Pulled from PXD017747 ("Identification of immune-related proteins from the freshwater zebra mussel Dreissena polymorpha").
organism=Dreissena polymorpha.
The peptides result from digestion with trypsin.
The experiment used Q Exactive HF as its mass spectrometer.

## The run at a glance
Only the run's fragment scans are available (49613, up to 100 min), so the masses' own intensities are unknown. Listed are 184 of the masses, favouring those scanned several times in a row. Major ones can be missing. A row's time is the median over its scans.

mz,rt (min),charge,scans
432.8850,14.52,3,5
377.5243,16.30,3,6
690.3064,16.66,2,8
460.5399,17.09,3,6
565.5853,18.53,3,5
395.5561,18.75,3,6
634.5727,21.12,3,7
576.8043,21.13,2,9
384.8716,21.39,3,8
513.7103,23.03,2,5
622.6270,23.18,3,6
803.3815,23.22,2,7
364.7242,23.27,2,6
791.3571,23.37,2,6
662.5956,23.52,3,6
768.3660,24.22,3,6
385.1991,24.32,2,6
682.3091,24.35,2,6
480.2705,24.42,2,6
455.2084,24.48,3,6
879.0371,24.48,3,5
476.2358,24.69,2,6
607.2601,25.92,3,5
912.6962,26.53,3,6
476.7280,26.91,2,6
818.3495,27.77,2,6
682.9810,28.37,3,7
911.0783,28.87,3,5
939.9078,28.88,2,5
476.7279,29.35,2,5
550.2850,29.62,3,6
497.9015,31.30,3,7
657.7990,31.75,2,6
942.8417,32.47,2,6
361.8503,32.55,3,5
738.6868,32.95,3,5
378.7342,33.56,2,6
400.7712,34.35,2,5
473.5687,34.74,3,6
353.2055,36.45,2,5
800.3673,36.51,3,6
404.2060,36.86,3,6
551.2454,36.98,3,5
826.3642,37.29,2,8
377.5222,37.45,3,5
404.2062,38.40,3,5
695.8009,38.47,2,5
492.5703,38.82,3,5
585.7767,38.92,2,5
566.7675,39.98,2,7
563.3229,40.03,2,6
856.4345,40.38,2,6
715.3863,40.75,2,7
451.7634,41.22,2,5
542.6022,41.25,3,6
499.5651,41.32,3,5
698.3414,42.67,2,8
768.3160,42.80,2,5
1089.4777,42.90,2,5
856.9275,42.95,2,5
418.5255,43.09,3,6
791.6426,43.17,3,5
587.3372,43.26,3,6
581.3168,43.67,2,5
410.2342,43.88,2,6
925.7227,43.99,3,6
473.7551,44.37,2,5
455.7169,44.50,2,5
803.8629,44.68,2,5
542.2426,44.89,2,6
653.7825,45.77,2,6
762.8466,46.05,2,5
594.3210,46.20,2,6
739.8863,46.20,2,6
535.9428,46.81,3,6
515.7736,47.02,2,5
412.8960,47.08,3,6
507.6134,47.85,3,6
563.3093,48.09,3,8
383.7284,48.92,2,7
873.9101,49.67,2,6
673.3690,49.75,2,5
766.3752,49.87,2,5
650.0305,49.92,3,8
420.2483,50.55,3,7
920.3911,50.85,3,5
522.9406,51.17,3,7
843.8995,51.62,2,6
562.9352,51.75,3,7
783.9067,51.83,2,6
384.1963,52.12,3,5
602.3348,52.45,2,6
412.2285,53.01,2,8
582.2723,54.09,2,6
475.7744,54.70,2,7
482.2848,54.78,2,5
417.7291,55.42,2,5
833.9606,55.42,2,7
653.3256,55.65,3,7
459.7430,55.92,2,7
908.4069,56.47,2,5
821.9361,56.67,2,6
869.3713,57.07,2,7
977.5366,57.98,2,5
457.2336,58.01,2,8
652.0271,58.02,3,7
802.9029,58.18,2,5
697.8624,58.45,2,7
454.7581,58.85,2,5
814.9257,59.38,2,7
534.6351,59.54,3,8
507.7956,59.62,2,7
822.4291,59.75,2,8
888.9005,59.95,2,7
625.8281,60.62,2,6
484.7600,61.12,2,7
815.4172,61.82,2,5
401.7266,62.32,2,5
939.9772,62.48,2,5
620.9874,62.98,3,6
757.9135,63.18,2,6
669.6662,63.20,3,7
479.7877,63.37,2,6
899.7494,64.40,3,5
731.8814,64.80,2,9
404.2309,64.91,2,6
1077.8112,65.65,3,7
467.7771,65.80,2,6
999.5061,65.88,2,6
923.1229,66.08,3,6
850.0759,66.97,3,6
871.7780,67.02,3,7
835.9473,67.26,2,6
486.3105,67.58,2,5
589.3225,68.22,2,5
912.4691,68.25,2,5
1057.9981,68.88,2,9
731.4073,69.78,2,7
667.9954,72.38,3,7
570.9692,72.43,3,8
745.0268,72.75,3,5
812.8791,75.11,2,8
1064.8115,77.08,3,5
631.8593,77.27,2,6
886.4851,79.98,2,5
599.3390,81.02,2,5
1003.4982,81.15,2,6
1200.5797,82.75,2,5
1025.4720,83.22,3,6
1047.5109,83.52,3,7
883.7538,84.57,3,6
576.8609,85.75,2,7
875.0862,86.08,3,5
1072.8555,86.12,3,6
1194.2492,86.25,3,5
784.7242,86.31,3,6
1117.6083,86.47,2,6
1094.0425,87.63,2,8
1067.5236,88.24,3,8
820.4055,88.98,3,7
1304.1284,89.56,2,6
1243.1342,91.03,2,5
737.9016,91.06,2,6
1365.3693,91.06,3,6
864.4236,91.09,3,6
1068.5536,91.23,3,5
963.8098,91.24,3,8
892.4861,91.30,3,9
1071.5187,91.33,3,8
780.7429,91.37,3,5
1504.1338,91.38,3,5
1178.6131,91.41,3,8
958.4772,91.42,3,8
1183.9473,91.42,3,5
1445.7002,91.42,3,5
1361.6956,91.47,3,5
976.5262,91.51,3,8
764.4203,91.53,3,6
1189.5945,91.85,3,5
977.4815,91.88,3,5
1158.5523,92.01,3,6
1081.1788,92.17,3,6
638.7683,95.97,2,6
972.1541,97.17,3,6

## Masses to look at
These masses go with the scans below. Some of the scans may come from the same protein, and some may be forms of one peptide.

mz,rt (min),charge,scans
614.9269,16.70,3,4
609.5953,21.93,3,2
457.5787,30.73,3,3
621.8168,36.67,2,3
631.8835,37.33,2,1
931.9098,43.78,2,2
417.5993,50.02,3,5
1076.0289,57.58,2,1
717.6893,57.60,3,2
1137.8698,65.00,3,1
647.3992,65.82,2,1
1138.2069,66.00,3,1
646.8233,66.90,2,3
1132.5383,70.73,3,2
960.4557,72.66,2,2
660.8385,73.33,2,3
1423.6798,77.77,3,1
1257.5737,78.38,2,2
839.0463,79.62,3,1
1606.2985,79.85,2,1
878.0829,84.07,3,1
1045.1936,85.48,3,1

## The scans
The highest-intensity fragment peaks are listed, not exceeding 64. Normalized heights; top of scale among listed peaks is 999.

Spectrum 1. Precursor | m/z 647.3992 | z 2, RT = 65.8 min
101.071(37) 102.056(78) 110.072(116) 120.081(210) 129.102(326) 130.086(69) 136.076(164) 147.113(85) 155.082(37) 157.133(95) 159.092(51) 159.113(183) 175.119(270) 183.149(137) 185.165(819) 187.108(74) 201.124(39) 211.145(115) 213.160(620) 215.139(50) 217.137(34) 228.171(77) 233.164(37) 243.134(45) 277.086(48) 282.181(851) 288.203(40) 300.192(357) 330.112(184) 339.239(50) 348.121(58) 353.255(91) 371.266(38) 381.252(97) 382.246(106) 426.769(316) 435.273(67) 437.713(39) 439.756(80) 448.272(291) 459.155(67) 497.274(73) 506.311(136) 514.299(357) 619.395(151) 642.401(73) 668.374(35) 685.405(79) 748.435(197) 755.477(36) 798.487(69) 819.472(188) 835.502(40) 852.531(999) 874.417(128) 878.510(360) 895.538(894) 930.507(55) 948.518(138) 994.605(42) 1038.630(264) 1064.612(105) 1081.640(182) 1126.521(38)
Marked peaks: 895.538 [y7]; 282.181 [b3-H2O]; 185.165 [a2]; 213.160 [b2]; 878.510 [y7-NH3]; 300.192 [b3]; 514.299 [y4]; 448.272 [y7²⁺]; 175.119 [y1]; 159.113 [internal VS-CO]; 1081.640 [y9]; 183.149 [internal PL-CO]; 211.145 [internal PL]; 382.246 [internal PLK[Carbamyl]]; 1064.612 [y9-NH3]; 381.252 [b4-H2O]; 439.756 [y7-NH3²⁺]; 685.405 [y5]; 102.056 [imm E]; 187.108 [internal VS]; 497.274 [y4-NH3]; 798.487 [y6]; 215.139 [internal IE-CO]; 243.134 [internal IE]; 994.605 [y8]; 668.374 [y5-NH3]
Proposed peptide: LVSVPLK[Carbamyl]PIER - very likely
From: Reelin (DPMN_004902, A0A9D4RW06)

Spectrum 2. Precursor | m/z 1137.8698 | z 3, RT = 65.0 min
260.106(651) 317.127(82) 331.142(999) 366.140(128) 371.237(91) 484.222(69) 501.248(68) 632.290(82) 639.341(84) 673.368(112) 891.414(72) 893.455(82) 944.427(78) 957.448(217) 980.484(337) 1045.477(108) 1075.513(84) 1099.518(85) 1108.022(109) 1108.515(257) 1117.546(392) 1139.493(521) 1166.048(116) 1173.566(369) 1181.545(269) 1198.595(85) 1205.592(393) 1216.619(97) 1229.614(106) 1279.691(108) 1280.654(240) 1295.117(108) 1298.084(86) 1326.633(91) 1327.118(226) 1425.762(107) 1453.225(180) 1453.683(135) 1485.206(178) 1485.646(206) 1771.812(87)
Marked peaks: 331.142 [b3]; 260.106 [b2]; 1205.592 [y21²⁺]; 1117.546 [y10-CH4SO]; 980.484 [y9-CH4SO]; 1181.545 [y10]; 957.448 [y8]; 673.368 [y6]; 1216.619 [y11-CH4SO]; 1326.633 [y24²⁺]; 371.237 [y3]; 1771.812 [b17]; 1099.518 [b11]; 639.341 [internal PVSQNL]; 632.290 [b6]; 317.127 [internal GMQ]; 893.455 [y8-CH4SO]; 484.222 [b5-NH3]; 501.248 [b5]
Proposed peptide: MQALGMQGGQPVSQNLMC[Carbamidomethyl]SIVHSHM[Oxidation]SQSPVR - very likely
From: Reelin (DPMN_004902, A0A9D4RW06)

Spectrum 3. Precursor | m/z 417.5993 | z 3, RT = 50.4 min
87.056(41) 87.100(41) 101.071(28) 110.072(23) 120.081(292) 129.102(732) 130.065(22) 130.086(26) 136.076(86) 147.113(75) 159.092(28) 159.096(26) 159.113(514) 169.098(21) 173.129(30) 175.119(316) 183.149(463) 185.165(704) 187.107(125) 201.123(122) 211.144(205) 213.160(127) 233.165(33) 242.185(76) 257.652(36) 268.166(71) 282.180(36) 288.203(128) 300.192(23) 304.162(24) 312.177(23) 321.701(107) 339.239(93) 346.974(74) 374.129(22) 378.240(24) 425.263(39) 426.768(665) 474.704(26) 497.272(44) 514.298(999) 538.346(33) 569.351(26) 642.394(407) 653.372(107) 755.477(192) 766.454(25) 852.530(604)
Compared with scan 1, the neutral mass is about 43.01 Da lighter. The peaks in common include scan 1's b2, b3, y1 and y4. Moved by the same mass, divided by the ion's charge: scan 1's y5 to 642.394, y6 to 755.477, y7 to 852.530, y7²⁺ to 426.768.
Marked peaks: 514.298 [y4]; 185.165 [a2]; 426.768 [y7²⁺]; 852.530 [y7]; 159.113 [internal VS-CO]; 183.149 [internal PL-CO]; 642.394 [y5]; 175.119 [y1]; 211.144 [internal PL]; 755.477 [y6]; 213.160 [b2]; 187.107 [internal VS]; 321.701 [y5²⁺]; 339.239 [internal PLK]; 242.185 [internal LK]; 497.272 [y4-NH3]; 282.180 [b3-H2O]; 257.652 [y4²⁺]; 569.351 [y10²⁺]; 378.240 [y6²⁺]; 304.162 [y2]; 300.192 [b3]; 169.098 [internal VS-H2O]
Proposed peptide: LVSVPLKPIER - near certain
From: Reelin (DPMN_004902, A0A9D4RW06)

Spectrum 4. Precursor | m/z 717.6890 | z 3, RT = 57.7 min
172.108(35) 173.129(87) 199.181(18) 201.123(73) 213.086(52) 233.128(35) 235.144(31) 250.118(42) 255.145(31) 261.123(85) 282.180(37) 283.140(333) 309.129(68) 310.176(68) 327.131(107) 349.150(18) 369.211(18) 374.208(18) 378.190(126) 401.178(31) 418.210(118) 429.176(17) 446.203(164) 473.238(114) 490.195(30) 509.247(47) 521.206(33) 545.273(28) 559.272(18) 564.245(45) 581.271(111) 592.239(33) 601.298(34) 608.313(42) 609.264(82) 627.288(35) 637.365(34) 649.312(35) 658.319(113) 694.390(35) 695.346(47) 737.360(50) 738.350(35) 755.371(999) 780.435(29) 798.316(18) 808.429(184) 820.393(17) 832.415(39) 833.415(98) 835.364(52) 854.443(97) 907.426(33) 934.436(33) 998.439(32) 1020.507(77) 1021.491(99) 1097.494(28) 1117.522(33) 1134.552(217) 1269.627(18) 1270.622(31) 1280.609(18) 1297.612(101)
Marked peaks: 755.371 [y6]; 283.140 [internal PGQ]; 1134.552 [b11]; 808.429 [b8]; 446.203 [internal PGQY]; 378.190 [y6²⁺]; 473.238 [y3]; 658.319 [y5]; 327.131 [internal YY]; 1297.612 [b12]; 854.443 [y7]; 173.129 [a2]; 609.264 [internal PGQYY]; 1020.507 [b10]; 201.123 [b2]; 310.176 [y2]; 309.129 [internal HGN]; 213.086 [internal PD]; 282.180 [b3-H2O]; 738.350 [y6-NH3]; 649.312 [b12²⁺]; 694.390 [b7]; 601.298 [y4]; 637.365 [b6]; 1117.522 [b11-NH3]; 490.195 [internal PDNY]; 780.435 [a8]; 1269.627 [a12]; 349.150 [internal GQY]; 559.272 [b11-NH3²⁺]; 369.211 [b4-H2O]
Proposed peptide: LSVSIHGNPDNYVPGQYYK - near certain
From: Reelin (DPMN_004902, A0A9D4RW06)

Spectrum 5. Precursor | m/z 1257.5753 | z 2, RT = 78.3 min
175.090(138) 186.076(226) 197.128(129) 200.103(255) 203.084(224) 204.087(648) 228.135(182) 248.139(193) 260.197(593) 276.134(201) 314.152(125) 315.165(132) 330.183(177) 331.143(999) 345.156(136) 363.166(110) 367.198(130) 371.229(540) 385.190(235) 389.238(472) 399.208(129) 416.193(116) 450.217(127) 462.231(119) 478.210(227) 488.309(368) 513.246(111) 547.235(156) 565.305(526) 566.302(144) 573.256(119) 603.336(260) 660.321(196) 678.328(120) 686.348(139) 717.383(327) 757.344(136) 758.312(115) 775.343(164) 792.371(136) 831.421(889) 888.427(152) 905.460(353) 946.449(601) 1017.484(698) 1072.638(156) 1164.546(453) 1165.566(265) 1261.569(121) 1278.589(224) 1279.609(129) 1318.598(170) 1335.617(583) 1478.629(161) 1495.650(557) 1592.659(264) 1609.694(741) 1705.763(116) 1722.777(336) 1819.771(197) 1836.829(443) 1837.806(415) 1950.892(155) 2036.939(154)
Marked peaks: 331.143 [b3]; 831.421 [y7]; 1609.694 [y14]; 1017.484 [y9]; 946.449 [y8]; 260.197 [y2]; 1335.617 [y12]; 1495.650 [y13]; 371.229 [y3-H2O]; 389.238 [y3]; 1164.546 [y10]; 1836.829 [y16]; 488.309 [y4]; 905.460 [b8]; 1722.777 [y15]; 717.383 [y6]; 1592.659 [y14-NH3]; 603.336 [y5]; 200.103 [internal AQ]; 478.210 [b4]; 1278.589 [y11]; 203.084 [b2]; 276.134 [internal QF]; 660.321 [b6-H2O]; 248.139 [internal QF-CO]; 228.135 [internal LN]; 1318.598 [y12-NH3]; 775.343 [b7-NH3]; 1478.629 [y13-NH3]; 547.235 [b5-H2O]; 2036.939 [y18]; 888.427 [b8-NH3]; 175.090 [a2]; 792.371 [b7]; 345.156 [internal QFS-H2O]; 315.165 [internal SLN]; 450.217 [a4]; 1261.569 [y11-NH3]; 678.328 [b6]; 1705.763 [y15-NH3]; 363.166 [internal QFS]
Proposed peptide: MAQFSLNLNC[Carbamidomethyl]GNFADNNDVELK - near certain
From: Reelin (DPMN_004902, A0A9D4RW06)

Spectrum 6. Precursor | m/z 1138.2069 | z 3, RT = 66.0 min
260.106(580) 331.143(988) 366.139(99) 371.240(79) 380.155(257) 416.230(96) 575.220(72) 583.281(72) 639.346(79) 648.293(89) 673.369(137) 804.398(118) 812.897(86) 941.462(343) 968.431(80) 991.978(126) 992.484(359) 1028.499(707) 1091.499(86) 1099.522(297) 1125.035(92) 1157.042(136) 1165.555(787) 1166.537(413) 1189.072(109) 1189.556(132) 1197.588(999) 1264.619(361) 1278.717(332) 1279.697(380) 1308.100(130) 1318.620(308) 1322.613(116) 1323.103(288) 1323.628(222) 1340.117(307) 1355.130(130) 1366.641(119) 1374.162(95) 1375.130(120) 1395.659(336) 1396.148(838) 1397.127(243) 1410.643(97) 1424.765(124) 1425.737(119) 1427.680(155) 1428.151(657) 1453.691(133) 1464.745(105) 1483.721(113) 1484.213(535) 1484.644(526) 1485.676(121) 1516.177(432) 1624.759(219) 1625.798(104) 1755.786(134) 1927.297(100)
Marked peaks: 1197.588 [y21²⁺]; 331.143 [b3]; 1165.555 [y10]; 1028.499 [y9]; 260.106 [b2]; 1264.619 [y11]; 992.484 [y17²⁺ iso1]; 941.462 [y8]; 1318.620 [y24²⁺]; 1099.522 [y19²⁺]; 1624.759 [y14]; 673.369 [y6]; 1755.786 [y15]; 991.978 [y17²⁺]; 804.398 [y7]; 1189.072 [y21-NH3²⁺]; 1464.745 [y13]; 1374.162 [y25-NH3²⁺]; 648.293 [b6]; 812.897 [y14²⁺]; 371.240 [y3]; 639.346 [internal PVSQNL]; 583.281 [y10²⁺]
Proposed peptide: MQALGM[Oxidation]QGGQPVSQNLMC[Carbamidomethyl]SIVHSHMSQSPVR via the M+1 peak - near certain
From: Reelin (DPMN_004902, A0A9D4RW06)

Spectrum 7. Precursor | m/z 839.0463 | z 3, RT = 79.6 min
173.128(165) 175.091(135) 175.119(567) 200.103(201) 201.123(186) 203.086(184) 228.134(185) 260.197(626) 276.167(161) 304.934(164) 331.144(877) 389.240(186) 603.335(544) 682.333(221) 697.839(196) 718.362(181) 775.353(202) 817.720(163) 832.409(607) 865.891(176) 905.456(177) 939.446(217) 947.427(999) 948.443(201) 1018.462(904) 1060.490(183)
Relative to scan 5, the neutral mass is about 0.98 Da heavier. The peaks in common include scan 5's b2, b3, b8, y2, y3 and y5. Shifted by that mass: scan 5's y6 to 718.362, y7 to 832.409, y8 to 947.427, y9 to 1018.462.
Marked peaks: 947.427 [y8]; 1018.462 [y9]; 331.144 [b3]; 260.197 [y2]; 832.409 [y7]; 603.335 [y5]; 200.103 [internal AQ]; 201.123 [internal SL]; 389.240 [y3]; 228.134 [internal LN]; 203.086 [b2]; 718.362 [y6]; 905.456 [b8]; 173.128 [internal SL-CO]; 175.091 [a2]
Proposed peptide: MAQFSLNLNC[Carbamidomethyl]GNFADNN[Deamidated]DVELK - very likely
From: Reelin (DPMN_004902, A0A9D4RW06)

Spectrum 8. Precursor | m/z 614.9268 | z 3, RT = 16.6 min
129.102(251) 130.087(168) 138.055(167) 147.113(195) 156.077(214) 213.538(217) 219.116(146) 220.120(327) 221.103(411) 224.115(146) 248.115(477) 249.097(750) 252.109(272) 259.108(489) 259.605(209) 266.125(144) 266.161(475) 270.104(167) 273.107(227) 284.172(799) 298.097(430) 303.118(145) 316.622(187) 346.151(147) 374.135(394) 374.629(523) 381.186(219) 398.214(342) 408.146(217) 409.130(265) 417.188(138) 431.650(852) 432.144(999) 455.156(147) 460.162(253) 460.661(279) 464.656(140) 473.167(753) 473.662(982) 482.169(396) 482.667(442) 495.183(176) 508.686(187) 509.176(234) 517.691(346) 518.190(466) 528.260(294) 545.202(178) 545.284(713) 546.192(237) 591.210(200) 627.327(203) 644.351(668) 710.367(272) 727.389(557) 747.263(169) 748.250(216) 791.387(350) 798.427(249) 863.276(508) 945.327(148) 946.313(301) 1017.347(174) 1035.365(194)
Marked peaks: 432.144 [b7-NH3²⁺]; 431.650 [b7-H2O²⁺]; 284.172 [y2]; 249.097 [b2-NH3]; 545.284 [y4]; 644.351 [y5]; 727.389 [y6-CH4SO]; 374.629 [b6-NH3²⁺]; 863.276 [b7-NH3]; 248.115 [b2-H2O]; 266.161 [y2-H2O]; 482.667 [b8-NH3²⁺]; 298.097 [internal HC[Carbamidomethyl]]; 482.169 [b8-H2O²⁺]; 374.135 [b6-H2O²⁺]; 791.387 [y6]; 517.691 [b9-H2O²⁺]; 398.214 [y3]; 528.260 [y4-NH3]; 252.109 [internal NH]; 409.130 [b3-NH3]; 129.102 [y1-H2O]; 798.427 [y7-CH4SO]; 546.192 [b4-NH3]; 273.107 [b4-H2O²⁺]; 381.186 [y3-NH3]; 408.146 [b3-H2O]; 748.250 [b6-NH3]; 627.327 [y5-NH3]; 591.210 [b10-H2O²⁺]; 147.113 [y1]; 1035.365 [b9-NH3]; 316.622 [b5-H2O²⁺]; 545.202 [b4-H2O]; 747.263 [b6-H2O]; 130.087 [y1-NH3]; 270.104 [internal HC[Carbamidomethyl]-CO]; 224.115 [internal NH-CO]; 266.125 [b2]
Proposed peptide: QHC[Carbamidomethyl]HSDDTAM[Oxidation]VFNHK - near certain
From: Reelin (DPMN_004902, A0A9D4RW06)

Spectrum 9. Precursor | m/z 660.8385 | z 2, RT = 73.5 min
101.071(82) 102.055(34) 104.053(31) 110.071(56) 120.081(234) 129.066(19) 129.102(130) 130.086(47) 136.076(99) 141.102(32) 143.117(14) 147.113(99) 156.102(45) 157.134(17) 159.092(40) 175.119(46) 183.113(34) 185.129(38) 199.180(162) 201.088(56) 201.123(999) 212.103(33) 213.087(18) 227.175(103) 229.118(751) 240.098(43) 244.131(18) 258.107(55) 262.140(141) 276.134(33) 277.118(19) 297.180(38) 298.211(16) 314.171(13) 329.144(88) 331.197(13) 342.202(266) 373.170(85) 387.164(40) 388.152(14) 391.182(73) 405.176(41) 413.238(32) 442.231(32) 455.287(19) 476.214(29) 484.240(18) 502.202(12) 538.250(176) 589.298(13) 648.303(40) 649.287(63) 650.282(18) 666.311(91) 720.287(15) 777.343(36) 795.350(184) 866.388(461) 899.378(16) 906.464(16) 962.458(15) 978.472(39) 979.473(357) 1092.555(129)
Marked peaks: 201.123 [a2]; 229.118 [b2]; 866.388 [y7]; 979.473 [y8]; 342.202 [b3]; 120.081 [imm F]; 795.350 [y6]; 538.250 [y4]; 199.180 [internal II-CO]; 262.140 [y2]; 129.102 [y1-H2O]; 1092.555 [y9]; 227.175 [internal II]; 147.113 [y1]; 666.311 [y5]; 329.144 [internal AEQ]; 373.170 [y3-H2O]; 101.071 [imm Q]; 391.182 [y3]; 649.287 [y5-NH3]; 201.088 [internal AE]; 258.107 [internal EQ]; 130.086 [y1-NH3]; 240.098 [internal EQ-H2O]; 405.176 [internal EQF]; 648.303 [y5-H2O]; 387.164 [internal EQF-H2O]; 185.129 [internal LA]; 777.343 [y6-H2O]; 102.055 [imm E]; 276.134 [internal QF]; 442.231 [internal LAEQ]; 476.214 [internal AEQF]; 455.287 [b4]; 277.118 [internal FE]; 244.131 [y2-H2O]; 157.134 [internal LA-CO]; 298.211 [internal ILA]; 314.171 [internal LAE]
Proposed peptide: DIILAEQFEDK - near certain
From: Reelin (DPMN_004902, A0A9D4RW06)

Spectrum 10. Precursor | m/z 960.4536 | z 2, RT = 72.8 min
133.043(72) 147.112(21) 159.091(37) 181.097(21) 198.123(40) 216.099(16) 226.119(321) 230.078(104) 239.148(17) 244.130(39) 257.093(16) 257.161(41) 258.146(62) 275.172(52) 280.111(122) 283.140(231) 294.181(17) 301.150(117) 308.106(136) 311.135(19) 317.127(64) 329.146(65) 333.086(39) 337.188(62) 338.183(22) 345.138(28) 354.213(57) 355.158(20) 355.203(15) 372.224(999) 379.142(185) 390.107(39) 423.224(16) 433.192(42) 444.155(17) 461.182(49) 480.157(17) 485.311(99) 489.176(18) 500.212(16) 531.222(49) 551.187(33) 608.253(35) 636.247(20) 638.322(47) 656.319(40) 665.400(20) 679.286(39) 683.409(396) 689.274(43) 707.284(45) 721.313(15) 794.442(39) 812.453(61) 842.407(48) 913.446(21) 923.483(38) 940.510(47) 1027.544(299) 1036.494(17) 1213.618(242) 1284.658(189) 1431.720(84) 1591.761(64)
Marked peaks: 372.224 [y3]; 683.409 [y6]; 226.119 [internal PQ]; 1027.544 [y9]; 1213.618 [y10]; 1284.658 [y11]; 379.142 [internal C[Carbamidomethyl]FA]; 308.106 [internal C[Carbamidomethyl]F]; 280.111 [internal C[Carbamidomethyl]F-CO]; 301.150 [a4]; 230.078 [b3]; 485.311 [y4]; 1431.720 [y12]; 133.043 [imm C(cam)]; 329.146 [b4]; 317.127 [internal GVC[Carbamidomethyl]]; 1591.761 [y13]; 258.146 [y2-NH3]; 812.453 [y7]; 354.213 [y3-H2O]; 275.172 [y2]; 461.182 [a5]; 531.222 [internal WSQE]; 940.510 [y8]; 707.284 [b7]; 689.274 [b7-H2O]; 257.161 [y2-H2O]; 198.123 [internal PQ-CO]; 679.286 [a7]; 794.442 [y7-H2O]; 923.483 [y8-NH3]; 159.091 [imm W]; 608.253 [a6]; 345.138 [internal SQE]; 147.112 [y1]; 636.247 [b6]; 665.400 [y6-H2O]; 311.135 [b4-H2O]; 489.176 [b5]; 216.099 [internal SQ]; 355.203 [y3-NH3]
Proposed peptide: GDGVC[Carbamidomethyl]FAWSQEPTLPQK - near certain
From: Reelin (DPMN_004902, A0A9D4RW06)

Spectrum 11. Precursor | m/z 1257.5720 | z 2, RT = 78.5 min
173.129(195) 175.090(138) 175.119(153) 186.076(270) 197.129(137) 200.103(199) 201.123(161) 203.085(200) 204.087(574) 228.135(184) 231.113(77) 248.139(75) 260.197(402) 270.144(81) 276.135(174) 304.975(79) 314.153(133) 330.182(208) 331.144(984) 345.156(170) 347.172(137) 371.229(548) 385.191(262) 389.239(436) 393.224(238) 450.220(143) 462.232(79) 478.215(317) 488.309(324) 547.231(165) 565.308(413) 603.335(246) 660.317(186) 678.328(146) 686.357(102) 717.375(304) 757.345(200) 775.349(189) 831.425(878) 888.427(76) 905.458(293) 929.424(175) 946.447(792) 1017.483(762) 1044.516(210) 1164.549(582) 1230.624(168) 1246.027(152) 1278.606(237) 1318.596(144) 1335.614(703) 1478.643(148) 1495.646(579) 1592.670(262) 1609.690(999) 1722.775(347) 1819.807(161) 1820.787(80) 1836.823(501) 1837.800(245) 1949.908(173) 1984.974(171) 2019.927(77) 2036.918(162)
The same precursor as scan 5 and at about the same time. Shared peaks include that scan's y10, y11, y12, y13, y14, y15, y16 and y18.
Marked peaks: 1609.690 [y14]; 331.144 [b3]; 831.425 [y7]; 946.447 [y8]; 1017.483 [y9]; 1335.614 [y12]; 1164.549 [y10]; 1495.646 [y13]; 371.229 [y3-H2O]; 1836.823 [y16]; 389.239 [y3]; 260.197 [y2]; 1722.775 [y15]; 488.309 [y4]; 478.215 [b4]; 717.375 [y6]; 905.458 [b8]; 1592.670 [y14-NH3]; 603.335 [y5]; 1278.606 [y11]; 203.085 [b2]; 200.103 [internal AQ]; 173.129 [internal SL-CO]; 775.349 [b7-NH3]; 660.317 [b6-H2O]; 228.135 [internal LN]; 929.424 [y8-NH3]; 276.135 [internal QF]; 1949.908 [y17]; 547.231 [b5-H2O]; 2036.918 [y18]; 1819.807 [y16-NH3]; 201.123 [internal SL]; 678.328 [b6]; 1318.596 [y12-NH3]; 450.220 [a4]; 175.090 [a2]; 347.172 [internal AQF]; 462.232 [internal FSLN]; 2019.927 [y18-NH3]; 888.427 [b8-NH3]; 248.139 [internal QF-CO]
Proposed peptide: MAQFSLNLNC[Carbamidomethyl]GNFADNNDVELK - near certain
From: Reelin (DPMN_004902, A0A9D4RW06)

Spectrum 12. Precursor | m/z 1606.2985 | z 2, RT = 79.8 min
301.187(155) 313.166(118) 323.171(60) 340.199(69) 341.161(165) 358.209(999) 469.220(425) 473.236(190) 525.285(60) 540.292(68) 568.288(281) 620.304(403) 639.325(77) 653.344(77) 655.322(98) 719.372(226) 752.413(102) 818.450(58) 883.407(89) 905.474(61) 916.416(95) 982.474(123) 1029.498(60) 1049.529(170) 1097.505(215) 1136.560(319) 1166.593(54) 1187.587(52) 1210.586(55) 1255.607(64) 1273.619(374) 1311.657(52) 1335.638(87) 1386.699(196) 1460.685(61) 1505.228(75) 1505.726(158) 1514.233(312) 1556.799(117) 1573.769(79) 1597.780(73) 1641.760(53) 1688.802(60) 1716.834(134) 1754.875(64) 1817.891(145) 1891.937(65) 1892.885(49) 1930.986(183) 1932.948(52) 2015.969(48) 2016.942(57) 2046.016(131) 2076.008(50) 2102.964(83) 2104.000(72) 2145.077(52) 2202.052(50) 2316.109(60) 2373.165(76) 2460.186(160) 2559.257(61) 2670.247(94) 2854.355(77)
Marked peaks: 358.209 [y4]; 469.220 [internal PGWQ]; 620.304 [y6]; 1273.619 [y13]; 1136.560 [y12]; 1514.233 [y30²⁺]; 568.288 [internal PGWQV]; 719.372 [y7]; 1386.699 [y14]; 473.236 [y5]; 1930.986 [y19]; 1049.529 [y11]; 341.161 [internal PGW]; 2460.186 [y25]; 1505.726 [y30-NH3²⁺]; 301.187 [y3]; 1817.891 [y18]; 1716.834 [y17]; 2046.016 [y20]; 1556.799 [y16]; 752.413 [b7]; 655.322 [internal PGWQVS]; 2670.247 [y27-NH3]; 1335.638 [y27-NH3²⁺]; 653.344 [b6]; 2854.355 [b28]; 2373.165 [y24]; 1505.228 [y30-H2O²⁺]; 1597.780 [p-NH3²⁺]; 340.199 [y4-H2O]; 1255.607 [y13-H2O]; 905.474 [y9]; 2559.257 [y26]; 2316.109 [y23]; 1029.498 [b20-H2O²⁺]; 525.285 [b5]; 818.450 [y8]; 1166.593 [b12]; 2145.077 [y21]; 2202.052 [b22-H2O]; 2076.008 [b20]
Proposed peptide: ALPGWQVSGGNVDLTC[Carbamidomethyl]GIIHSGSSVVFDGPGK - near certain
From: Reelin (DPMN_004902, A0A9D4RW06)

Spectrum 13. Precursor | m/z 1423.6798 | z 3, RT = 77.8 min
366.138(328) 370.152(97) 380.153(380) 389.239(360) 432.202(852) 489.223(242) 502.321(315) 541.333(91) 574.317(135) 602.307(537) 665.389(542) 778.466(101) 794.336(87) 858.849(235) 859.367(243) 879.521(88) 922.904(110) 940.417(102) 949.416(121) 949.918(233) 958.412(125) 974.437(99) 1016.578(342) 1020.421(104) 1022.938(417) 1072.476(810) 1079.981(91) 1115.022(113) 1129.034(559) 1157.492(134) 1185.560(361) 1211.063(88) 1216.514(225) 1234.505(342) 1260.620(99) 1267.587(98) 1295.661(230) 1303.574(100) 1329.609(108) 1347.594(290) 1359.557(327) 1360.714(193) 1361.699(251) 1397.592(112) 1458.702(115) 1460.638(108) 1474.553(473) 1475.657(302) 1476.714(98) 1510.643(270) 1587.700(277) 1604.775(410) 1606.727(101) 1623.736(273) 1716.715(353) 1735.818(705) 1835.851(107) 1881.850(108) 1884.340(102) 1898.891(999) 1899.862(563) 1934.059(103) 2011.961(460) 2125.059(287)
Marked peaks: 1898.891 [y15]; 432.202 [b3]; 1072.476 [b20²⁺]; 1735.818 [y14]; 1129.034 [b21²⁺]; 665.389 [y5]; 602.307 [b5]; 1474.553 [b14]; 2011.961 [y16]; 1022.938 [b19²⁺]; 1604.775 [y13]; 1185.560 [b22²⁺]; 389.239 [y3]; 1716.715 [b16]; 1016.578 [y8]; 1359.557 [b13]; 502.321 [y4]; 2125.059 [y17]; 489.223 [b4]; 858.849 [b16²⁺]; 949.918 [b18-NH3²⁺]; 1360.714 [y11]; 574.317 [a5]; 1157.492 [b11]; 958.412 [b18²⁺]; 949.416 [b18-H2O²⁺]; 1458.702 [y12-NH3]; 922.904 [b17²⁺]; 1881.850 [y15-NH3]; 1020.421 [b10]; 778.466 [y6]; 879.521 [y7]; 794.336 [b15²⁺]
Proposed peptide: FHFGLGSGGC[Carbamidomethyl]HSDDIEKAEVIIYMEDTNEHTIYIIEK via the M+1 peak - near certain
From: Reelin (DPMN_004902, A0A9D4RW06)

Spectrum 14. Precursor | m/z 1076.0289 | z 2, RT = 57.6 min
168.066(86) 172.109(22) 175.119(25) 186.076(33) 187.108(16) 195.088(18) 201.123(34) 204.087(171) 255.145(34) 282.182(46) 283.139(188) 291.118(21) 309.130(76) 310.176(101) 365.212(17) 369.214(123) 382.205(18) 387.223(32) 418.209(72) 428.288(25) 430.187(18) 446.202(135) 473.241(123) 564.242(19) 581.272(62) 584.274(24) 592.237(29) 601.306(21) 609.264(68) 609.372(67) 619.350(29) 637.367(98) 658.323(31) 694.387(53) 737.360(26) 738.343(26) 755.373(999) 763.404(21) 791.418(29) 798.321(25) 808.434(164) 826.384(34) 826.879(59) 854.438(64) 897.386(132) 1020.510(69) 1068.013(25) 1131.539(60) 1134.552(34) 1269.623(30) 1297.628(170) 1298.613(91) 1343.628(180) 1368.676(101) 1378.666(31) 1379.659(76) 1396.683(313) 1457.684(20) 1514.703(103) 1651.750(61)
The same neutral mass as scan 4, in a different charge state and at about the same time. The peaks in common include scan 4's b11, b12, y2, y3, y4, y5, y6 and y7.
Marked peaks: 755.373 [y6]; 1396.683 [b13]; 283.139 [internal PGQ]; 1343.628 [y11]; 1297.628 [b12]; 808.434 [b8]; 446.202 [internal PGQY]; 369.214 [b4-H2O]; 473.241 [y3]; 1514.703 [y13]; 310.176 [y2]; 637.367 [b6]; 1379.659 [b13-NH3]; 309.130 [internal HGN]; 1020.510 [b10]; 609.264 [internal PGQYY]; 609.372 [a6]; 854.438 [y7]; 1651.750 [y14]; 1131.539 [y9]; 826.879 [y14²⁺ iso1]; 694.387 [b7]; 282.182 [b3-H2O]; 826.384 [y14²⁺]; 201.123 [b2]; 1134.552 [b11]; 387.223 [b4]; 658.323 [y5]; 1378.666 [b13-H2O]; 1269.623 [a12]; 619.350 [b6-H2O]; 791.418 [b8-NH3]; 738.343 [y6-NH3]; 584.274 [y4-NH3]; 601.306 [y4]; 1457.684 [y12]; 195.088 [internal HG]; 187.108 [internal SV]
Proposed peptide: LSVSIHGNPDNYVPGQYYK - near certain
From: Reelin (DPMN_004902, A0A9D4RW06)

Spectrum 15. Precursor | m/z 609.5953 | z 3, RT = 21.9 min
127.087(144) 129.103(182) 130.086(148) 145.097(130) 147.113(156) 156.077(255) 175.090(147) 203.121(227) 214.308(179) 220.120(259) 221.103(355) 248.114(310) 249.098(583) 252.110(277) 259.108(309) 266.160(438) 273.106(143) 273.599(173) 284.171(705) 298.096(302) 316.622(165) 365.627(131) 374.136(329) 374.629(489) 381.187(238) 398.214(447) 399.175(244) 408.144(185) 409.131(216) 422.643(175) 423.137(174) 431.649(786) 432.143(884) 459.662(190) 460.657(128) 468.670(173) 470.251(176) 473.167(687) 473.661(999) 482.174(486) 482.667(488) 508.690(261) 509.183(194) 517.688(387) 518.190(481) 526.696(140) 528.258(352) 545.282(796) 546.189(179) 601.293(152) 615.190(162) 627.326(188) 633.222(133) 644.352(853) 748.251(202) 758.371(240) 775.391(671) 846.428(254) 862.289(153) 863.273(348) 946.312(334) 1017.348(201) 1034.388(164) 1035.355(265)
Relative to scan 8, this peptide measures about 15.99 Da lighter. Recurring here: that scan's y1, y2, y3, y4 and y5. Moved by the same mass: that scan's y6 to 775.391.
Marked peaks: 432.143 [b7-NH3²⁺]; 644.352 [y5]; 545.282 [y4]; 431.649 [b7-H2O²⁺]; 284.171 [y2]; 775.391 [y6]; 249.098 [b2-NH3]; 374.629 [b6-NH3²⁺]; 482.667 [b8-NH3²⁺]; 482.174 [b8-H2O²⁺]; 518.190 [b9-H2O²⁺ iso1]; 398.214 [y3]; 266.160 [y2-H2O]; 517.688 [b9-H2O²⁺]; 528.258 [y4-NH3]; 863.273 [b7-NH3]; 374.136 [b6-H2O²⁺]; 248.114 [b2-H2O]; 298.096 [internal HC[Carbamidomethyl]]; 252.110 [internal NH]; 1035.355 [b9-NH3]; 846.428 [y7]; 399.175 [internal FNH]; 758.371 [y6-NH3]; 381.187 [y3-NH3]; 409.131 [b3-NH3]; 748.251 [b6-NH3]; 627.326 [y5-NH3]; 408.144 [b3-H2O]; 129.103 [y1-H2O]; 546.189 [b4-NH3]; 273.599 [b4-NH3²⁺]; 316.622 [b5-H2O²⁺]; 147.113 [y1]; 862.289 [b7-H2O]; 130.086 [y1-NH3]; 273.106 [b4-H2O²⁺]; 526.696 [b9²⁺]; 633.222 [b5-NH3]
Proposed peptide: QHC[Carbamidomethyl]HSDDTAMVFNHK - near certain
From: Reelin (DPMN_004902, A0A9D4RW06)

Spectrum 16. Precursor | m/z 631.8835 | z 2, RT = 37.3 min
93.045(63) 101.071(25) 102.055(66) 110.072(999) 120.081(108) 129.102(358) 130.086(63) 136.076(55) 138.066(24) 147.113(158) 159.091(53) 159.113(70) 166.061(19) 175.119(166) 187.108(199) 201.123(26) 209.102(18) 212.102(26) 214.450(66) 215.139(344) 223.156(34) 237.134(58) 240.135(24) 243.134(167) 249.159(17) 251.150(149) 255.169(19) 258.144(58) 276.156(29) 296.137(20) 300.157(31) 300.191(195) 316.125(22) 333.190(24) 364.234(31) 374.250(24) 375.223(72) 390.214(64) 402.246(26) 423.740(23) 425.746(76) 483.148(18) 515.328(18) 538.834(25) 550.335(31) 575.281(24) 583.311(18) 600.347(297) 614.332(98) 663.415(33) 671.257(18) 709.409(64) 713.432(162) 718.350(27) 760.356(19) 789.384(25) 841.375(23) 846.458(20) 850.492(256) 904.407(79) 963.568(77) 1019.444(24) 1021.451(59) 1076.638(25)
Marked peaks: 110.072 [imm H]; 600.347 [y5]; 850.492 [y7]; 187.108 [b2]; 300.191 [b3]; 175.119 [y1]; 713.432 [y6]; 251.150 [internal IH]; 963.568 [y8]; 425.746 [y7²⁺]; 159.113 [a2]; 102.055 [imm E]; 258.144 [internal EK]; 223.156 [internal IH-CO]; 663.415 [b6]; 550.335 [b5]; 364.234 [internal LIH]; 538.834 [y9²⁺]; 240.135 [internal EK-H2O]; 374.250 [y3]; 583.311 [y5-NH3]
Proposed peptide: SVLIHLPEKAR - near certain
From: Reelin (DPMN_004902, A0A9D4RW06)

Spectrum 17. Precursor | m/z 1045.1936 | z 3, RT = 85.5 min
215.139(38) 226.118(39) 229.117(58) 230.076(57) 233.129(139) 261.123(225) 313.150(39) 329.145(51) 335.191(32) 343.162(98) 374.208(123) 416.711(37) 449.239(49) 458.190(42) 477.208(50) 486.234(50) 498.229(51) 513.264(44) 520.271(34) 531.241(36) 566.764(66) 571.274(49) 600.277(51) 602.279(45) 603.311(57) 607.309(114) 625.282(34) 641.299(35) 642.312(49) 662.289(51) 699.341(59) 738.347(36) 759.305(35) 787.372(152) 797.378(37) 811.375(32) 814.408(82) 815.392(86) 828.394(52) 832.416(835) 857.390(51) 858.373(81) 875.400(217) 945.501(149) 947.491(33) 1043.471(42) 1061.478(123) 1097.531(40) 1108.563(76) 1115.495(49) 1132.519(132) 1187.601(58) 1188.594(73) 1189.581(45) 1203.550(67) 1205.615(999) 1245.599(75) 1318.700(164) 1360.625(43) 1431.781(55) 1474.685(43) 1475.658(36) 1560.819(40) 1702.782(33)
Marked peaks: 1205.615 [y11]; 832.416 [y8]; 261.123 [internal PY]; 875.400 [b9]; 1318.700 [y12]; 945.501 [y9]; 233.129 [internal PY-CO]; 1132.519 [b11]; 374.208 [internal LPY]; 1061.478 [b10]; 607.309 [y6]; 343.162 [internal LDN]; 815.392 [y8-NH3]; 814.408 [y8-H2O]; 858.373 [b9-NH3]; 1108.563 [y10]; 1245.599 [b12]; 1188.594 [y11-NH3]; 229.117 [internal LD]; 1187.601 [y11-H2O]; 230.076 [internal DN]; 603.311 [y11²⁺]; 1431.781 [y13]; 498.229 [internal PQSAN]; 662.289 [b7]; 857.390 [b9-H2O]; 329.145 [internal DNV]; 486.234 [internal WALD]; 477.208 [b5]; 449.239 [y4]; 1115.495 [b11-NH3]; 1360.625 [b13]; 458.190 [internal DNVE]; 1043.471 [b10-H2O]; 1560.819 [y14]; 313.150 [internal PQS]; 226.118 [internal PQ]; 416.711 [y8²⁺]; 759.305 [b8-NH3]; 520.271 [y5]; 1702.782 [b16]; 335.191 [y3]
Proposed peptide: FSGGQGQNVWALDNVEILPYLPQSANTSK - near certain
From: Reelin (DPMN_004902, A0A9D4RW06)

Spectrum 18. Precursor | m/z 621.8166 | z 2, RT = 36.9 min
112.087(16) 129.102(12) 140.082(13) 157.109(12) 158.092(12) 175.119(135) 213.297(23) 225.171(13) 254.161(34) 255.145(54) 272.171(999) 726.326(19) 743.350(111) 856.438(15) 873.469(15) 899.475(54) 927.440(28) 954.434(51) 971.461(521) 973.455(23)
Marked peaks: 272.171 [y2]; 971.461 [b8]; 175.119 [y1]; 743.350 [b6]; 255.145 [y2-NH3]; 954.434 [b8-NH3]; 254.161 [y2-H2O]; 726.326 [b6-NH3]; 112.087 [imm R-NH3]; 856.438 [b7]; 158.092 [y1-NH3]; 157.109 [y1-H2O]
Proposed peptide: RIC[Carbamidomethyl]TPDIDPR - near certain
From: Reelin (DPMN_004902, A0A9D4RW06)

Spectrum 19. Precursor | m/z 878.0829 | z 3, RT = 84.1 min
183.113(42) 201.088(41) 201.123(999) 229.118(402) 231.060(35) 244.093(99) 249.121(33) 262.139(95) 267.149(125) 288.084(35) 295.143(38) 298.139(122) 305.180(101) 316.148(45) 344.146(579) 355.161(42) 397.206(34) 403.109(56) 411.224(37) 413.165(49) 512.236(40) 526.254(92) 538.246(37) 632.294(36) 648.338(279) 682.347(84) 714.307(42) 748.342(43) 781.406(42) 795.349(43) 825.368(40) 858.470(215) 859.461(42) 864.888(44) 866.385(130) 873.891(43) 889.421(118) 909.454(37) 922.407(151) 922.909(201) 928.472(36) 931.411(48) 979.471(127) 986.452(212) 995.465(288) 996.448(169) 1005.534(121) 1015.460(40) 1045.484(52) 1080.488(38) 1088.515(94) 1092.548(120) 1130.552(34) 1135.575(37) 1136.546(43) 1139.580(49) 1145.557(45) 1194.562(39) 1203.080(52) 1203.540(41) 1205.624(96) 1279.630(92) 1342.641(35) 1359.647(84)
Against scan 9, the neutral mass is about 1311.56 Da heavier. The peaks in common include scan 9's b2, y2, y4, y6, y7, y8 and y9.
Marked peaks: 201.123 [a2]; 344.146 [b3]; 229.118 [b2]; 995.465 [y16²⁺]; 986.452 [y16-H2O²⁺]; 866.385 [y7]; 979.471 [y8]; 1092.548 [y9]; 889.421 [y14²⁺]; 1205.624 [y10]; 262.139 [y2]; 1088.515 [y18²⁺]; 526.254 [b5-H2O]; 316.148 [a3]; 1136.546 [y19-NH3²⁺]; 795.349 [y6]; 714.307 [b12²⁺]; 201.088 [internal AE]; 538.246 [y4]
Proposed peptide: DLDLSVPDYQKDIILAEQFEDK + a calcium ion in place of two protons (+37.947 Da) (site open) - very likely
From: Reelin (DPMN_004902, A0A9D4RW06)

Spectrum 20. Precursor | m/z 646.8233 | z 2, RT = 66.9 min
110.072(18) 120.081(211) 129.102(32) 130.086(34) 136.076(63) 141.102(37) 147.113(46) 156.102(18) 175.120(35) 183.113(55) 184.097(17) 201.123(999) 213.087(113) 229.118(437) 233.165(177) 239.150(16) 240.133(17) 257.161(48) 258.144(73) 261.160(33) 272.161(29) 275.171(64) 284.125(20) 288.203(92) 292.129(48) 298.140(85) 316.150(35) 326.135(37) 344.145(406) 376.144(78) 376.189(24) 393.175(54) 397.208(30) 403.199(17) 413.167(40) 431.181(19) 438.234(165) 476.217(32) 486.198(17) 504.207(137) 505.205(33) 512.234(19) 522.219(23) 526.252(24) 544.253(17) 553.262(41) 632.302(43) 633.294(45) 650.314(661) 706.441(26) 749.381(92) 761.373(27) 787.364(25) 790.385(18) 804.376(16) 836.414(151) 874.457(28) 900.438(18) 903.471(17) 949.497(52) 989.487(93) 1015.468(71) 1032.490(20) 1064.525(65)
Marked peaks: 201.123 [a2]; 650.314 [y5]; 229.118 [b2]; 344.145 [b3]; 438.234 [y3]; 836.414 [y7]; 504.207 [internal PDYQ]; 213.087 [internal PD]; 749.381 [y6]; 258.144 [y2-NH3]; 1064.525 [y9]; 275.171 [y2]; 136.076 [imm Y]; 949.497 [y8]; 292.129 [internal YQ]; 257.161 [y2-H2O]; 147.113 [y1]; 632.302 [y5-H2O]; 553.262 [y4]; 326.135 [b3-H2O]; 316.150 [a3]; 130.086 [y1-NH3]; 129.102 [y1-H2O]; 526.252 [b5-H2O]
Proposed peptide: DLDLSVPDYQK - near certain
From: Reelin (DPMN_004902, A0A9D4RW06)

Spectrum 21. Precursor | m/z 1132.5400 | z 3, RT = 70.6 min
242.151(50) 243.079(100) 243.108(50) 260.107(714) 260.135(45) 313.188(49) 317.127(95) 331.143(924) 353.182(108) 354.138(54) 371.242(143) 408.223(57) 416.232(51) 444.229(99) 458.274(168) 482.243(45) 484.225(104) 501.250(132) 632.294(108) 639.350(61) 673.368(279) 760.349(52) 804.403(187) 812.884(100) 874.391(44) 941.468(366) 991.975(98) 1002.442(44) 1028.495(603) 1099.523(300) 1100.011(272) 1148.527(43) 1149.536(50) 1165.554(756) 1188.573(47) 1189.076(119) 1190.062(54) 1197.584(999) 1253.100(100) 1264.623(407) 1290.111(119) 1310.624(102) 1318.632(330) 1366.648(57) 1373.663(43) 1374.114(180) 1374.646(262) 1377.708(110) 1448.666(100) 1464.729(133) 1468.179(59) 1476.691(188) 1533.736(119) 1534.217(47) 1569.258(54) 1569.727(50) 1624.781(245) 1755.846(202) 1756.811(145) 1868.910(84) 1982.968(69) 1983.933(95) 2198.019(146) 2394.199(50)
Against scan 2, the neutral mass is about 15.99 Da lighter. The peaks in common include that scan's b2, b3, b5, b6, b11, y3 and y6. Shifted by that mass, divided by the ion's charge: scan 2's y8 to 941.468, y10 to 1165.554, y21²⁺ to 1197.584, y24²⁺ to 1318.632.
Marked peaks: 1197.584 [y21²⁺]; 331.143 [b3]; 1165.554 [y10]; 260.107 [b2]; 1028.495 [y9]; 1264.623 [y11]; 941.468 [y8]; 1318.632 [y24²⁺]; 1099.523 [b11]; 673.368 [y6]; 1624.781 [y14]; 1476.691 [y27²⁺]; 804.403 [y7]; 458.274 [y4]; 2198.019 [y19]; 371.242 [y3]; 1464.729 [y13]; 501.250 [b5]; 1189.076 [y21-NH3²⁺]; 1290.111 [y23²⁺]; 1377.708 [y12]; 632.294 [b6]; 484.225 [b5-NH3]; 1253.100 [y22-NH3²⁺]; 812.884 [y14²⁺]; 243.079 [b2-NH3]; 444.229 [b4]; 991.975 [y17²⁺]; 317.127 [internal GMQ]; 1868.910 [y16]; 1982.968 [y17]; 639.350 [internal PVSQNL]; 1468.179 [y27-NH3²⁺]; 760.349 [b7]; 416.232 [a4]; 1149.536 [y10-NH3 iso1]; 243.108 [internal QN]; 242.151 [internal ALG]; 313.188 [internal QAL]; 1188.573 [y21-H2O²⁺]; 1002.442 [b10]; 874.391 [b9]; 1148.527 [y10-NH3]; 1373.663 [y25-H2O²⁺]
Proposed peptide: MQALGMQGGQPVSQNLMC[Carbamidomethyl]SIVHSHMSQSPVR - near certain
From: Reelin (DPMN_004902, A0A9D4RW06)

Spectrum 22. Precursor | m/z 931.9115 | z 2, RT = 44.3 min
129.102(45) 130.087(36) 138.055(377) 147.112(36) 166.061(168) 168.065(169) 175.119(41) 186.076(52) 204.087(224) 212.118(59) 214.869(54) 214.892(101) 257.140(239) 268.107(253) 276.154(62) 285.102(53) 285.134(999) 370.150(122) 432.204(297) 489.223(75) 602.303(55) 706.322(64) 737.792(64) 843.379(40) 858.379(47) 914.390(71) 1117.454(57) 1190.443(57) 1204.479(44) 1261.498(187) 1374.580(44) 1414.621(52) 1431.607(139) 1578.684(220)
Marked peaks: 285.134 [b2]; 432.204 [b3]; 257.140 [a2]; 1578.684 [y15]; 1261.498 [y12]; 1431.607 [y14]; 489.223 [b4]; 706.322 [y6]; 737.792 [b14²⁺]; 276.154 [y2]; 1117.454 [y10]; 602.303 [b5]; 858.379 [y16²⁺]; 129.102 [y1-H2O]; 1374.580 [y13]; 1204.479 [y11]; 843.379 [y7]; 130.087 [y1-NH3]; 147.112 [y1]
Proposed peptide: FHFGLGSGGC[Carbamidomethyl]HSDDIEK - near certain
From: Reelin (DPMN_004902, A0A9D4RW06)

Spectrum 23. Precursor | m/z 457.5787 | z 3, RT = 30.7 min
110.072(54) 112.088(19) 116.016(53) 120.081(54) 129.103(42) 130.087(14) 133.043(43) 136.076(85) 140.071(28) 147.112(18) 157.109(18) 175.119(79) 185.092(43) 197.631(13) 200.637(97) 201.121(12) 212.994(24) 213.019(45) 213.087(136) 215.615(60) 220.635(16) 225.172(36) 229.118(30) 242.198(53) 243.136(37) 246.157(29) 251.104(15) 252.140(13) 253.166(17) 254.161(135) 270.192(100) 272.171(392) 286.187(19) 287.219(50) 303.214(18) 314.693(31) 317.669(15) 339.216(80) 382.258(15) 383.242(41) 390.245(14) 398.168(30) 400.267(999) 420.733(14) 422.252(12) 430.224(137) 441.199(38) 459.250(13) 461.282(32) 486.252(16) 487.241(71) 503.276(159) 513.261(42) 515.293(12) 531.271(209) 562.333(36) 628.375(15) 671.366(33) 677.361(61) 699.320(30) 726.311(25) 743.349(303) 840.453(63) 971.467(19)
Compared with scan 18, this peptide measures about 128.10 Da heavier. Shared peaks include that scan's b6 and b8. Moved by the same mass: scan 18's y1 to 303.214 (y2 here), y2 to 400.267 (y3 here).
Marked peaks: 400.267 [y3]; 743.349 [b6]; 531.271 [b4]; 503.276 [a4]; 430.224 [b3]; 213.087 [internal PD]; 254.161 [internal PR]; 270.192 [b2]; 200.637 [y3²⁺]; 840.453 [y7]; 215.615 [b3²⁺]; 242.198 [a2]; 185.092 [internal PD-CO]; 133.043 [imm C(cam)]; 129.103 [y1-H2O]; 513.261 [b4-H2O]; 383.242 [y3-NH3]; 441.199 [internal PDID]; 314.693 [y5²⁺]; 229.118 [internal DI]; 971.467 [b8]; 112.088 [imm R-NH3]; 286.187 [y2-NH3]; 147.112 [y1]; 303.214 [y2]; 253.166 [b2-NH3]; 628.375 [y5]; 382.258 [y3-H2O]; 420.733 [y7²⁺]; 130.087 [y1-NH3]; 515.293 [y4]
Proposed peptide: RIC[Carbamidomethyl]TPDIDPRK - near certain
From: Reelin (DPMN_004902, A0A9D4RW06)
Probable second peptide in the scan: QTADYLDTASKR [z=3] - 175.119 [y1]; 390.245 [y3]; 461.282 [y4]; 562.333 [y5]; 677.361 [y6]

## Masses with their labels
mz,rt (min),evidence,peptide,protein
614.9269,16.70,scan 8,QHC[Carbamidomethyl]HSDDTAM[Oxidation]VFNHK,Reelin (A0A9D4RW06)
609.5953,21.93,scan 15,QHC[Carbamidomethyl]HSDDTAMVFNHK,Reelin (A0A9D4RW06)
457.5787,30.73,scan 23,RIC[Carbamidomethyl]TPDIDPRK,Reelin (A0A9D4RW06)
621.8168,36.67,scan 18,RIC[Carbamidomethyl]TPDIDPR,Reelin (A0A9D4RW06)
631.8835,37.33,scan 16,SVLIHLPEKAR,Reelin (A0A9D4RW06)
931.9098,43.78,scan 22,FHFGLGSGGC[Carbamidomethyl]HSDDIEK,Reelin (A0A9D4RW06)
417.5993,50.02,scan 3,LVSVPLKPIER,Reelin (A0A9D4RW06)
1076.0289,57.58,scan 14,LSVSIHGNPDNYVPGQYYK,Reelin (A0A9D4RW06)
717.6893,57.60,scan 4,LSVSIHGNPDNYVPGQYYK,Reelin (A0A9D4RW06)
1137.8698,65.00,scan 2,MQALGMQGGQPVSQNLMC[Carbamidomethyl]SIVHSHM[Oxidation]SQSPVR,Reelin (A0A9D4RW06)
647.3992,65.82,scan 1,LVSVPLK[Carbamyl]PIER,Reelin (A0A9D4RW06)
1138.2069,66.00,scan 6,MQALGM[Oxidation]QGGQPVSQNLMC[Carbamidomethyl]SIVHSHMSQSPVR via the M+1 peak,Reelin (A0A9D4RW06)
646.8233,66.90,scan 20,DLDLSVPDYQK,Reelin (A0A9D4RW06)
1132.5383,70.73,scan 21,MQALGMQGGQPVSQNLMC[Carbamidomethyl]SIVHSHMSQSPVR,Reelin (A0A9D4RW06)
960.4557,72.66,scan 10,GDGVC[Carbamidomethyl]FAWSQEPTLPQK,Reelin (A0A9D4RW06)
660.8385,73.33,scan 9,DIILAEQFEDK,Reelin (A0A9D4RW06)
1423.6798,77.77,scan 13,FHFGLGSGGC[Carbamidomethyl]HSDDIEKAEVIIYMEDTNEHTIYIIEK via the M+1 peak,Reelin (A0A9D4RW06)
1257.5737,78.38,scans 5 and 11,MAQFSLNLNC[Carbamidomethyl]GNFADNNDVELK,Reelin (A0A9D4RW06)
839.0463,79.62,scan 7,MAQFSLNLNC[Carbamidomethyl]GNFADNN[Deamidated]DVELK,Reelin (A0A9D4RW06)
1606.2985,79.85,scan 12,ALPGWQVSGGNVDLTC[Carbamidomethyl]GIIHSGSSVVFDGPGK,Reelin (A0A9D4RW06)
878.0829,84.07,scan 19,"DLDLSVPDYQKDIILAEQFEDK, carrying a calcium ion in place of two protons (+37.947 Da) at an undetermined site",Reelin (A0A9D4RW06)
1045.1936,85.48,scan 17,FSGGQGQNVWALDNVEILPYLPQSANTSK,Reelin (A0A9D4RW06)

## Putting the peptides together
- Scans 1, 2, 3, 4, 5, 6, 7, 8, 9, 10, 11, 12, 13, 14, 15, 16, 17, 18, 19, 20, 21, 22 and 23: 16 peptides of Reelin (DPMN_004902, A0A9D4RW06). These scans cover residues 50-68, 96-126, 296-323, 491-505, 515-568, 571-581, 587-623, 634-644, 656-684 and 687-708 of its 1178 residues.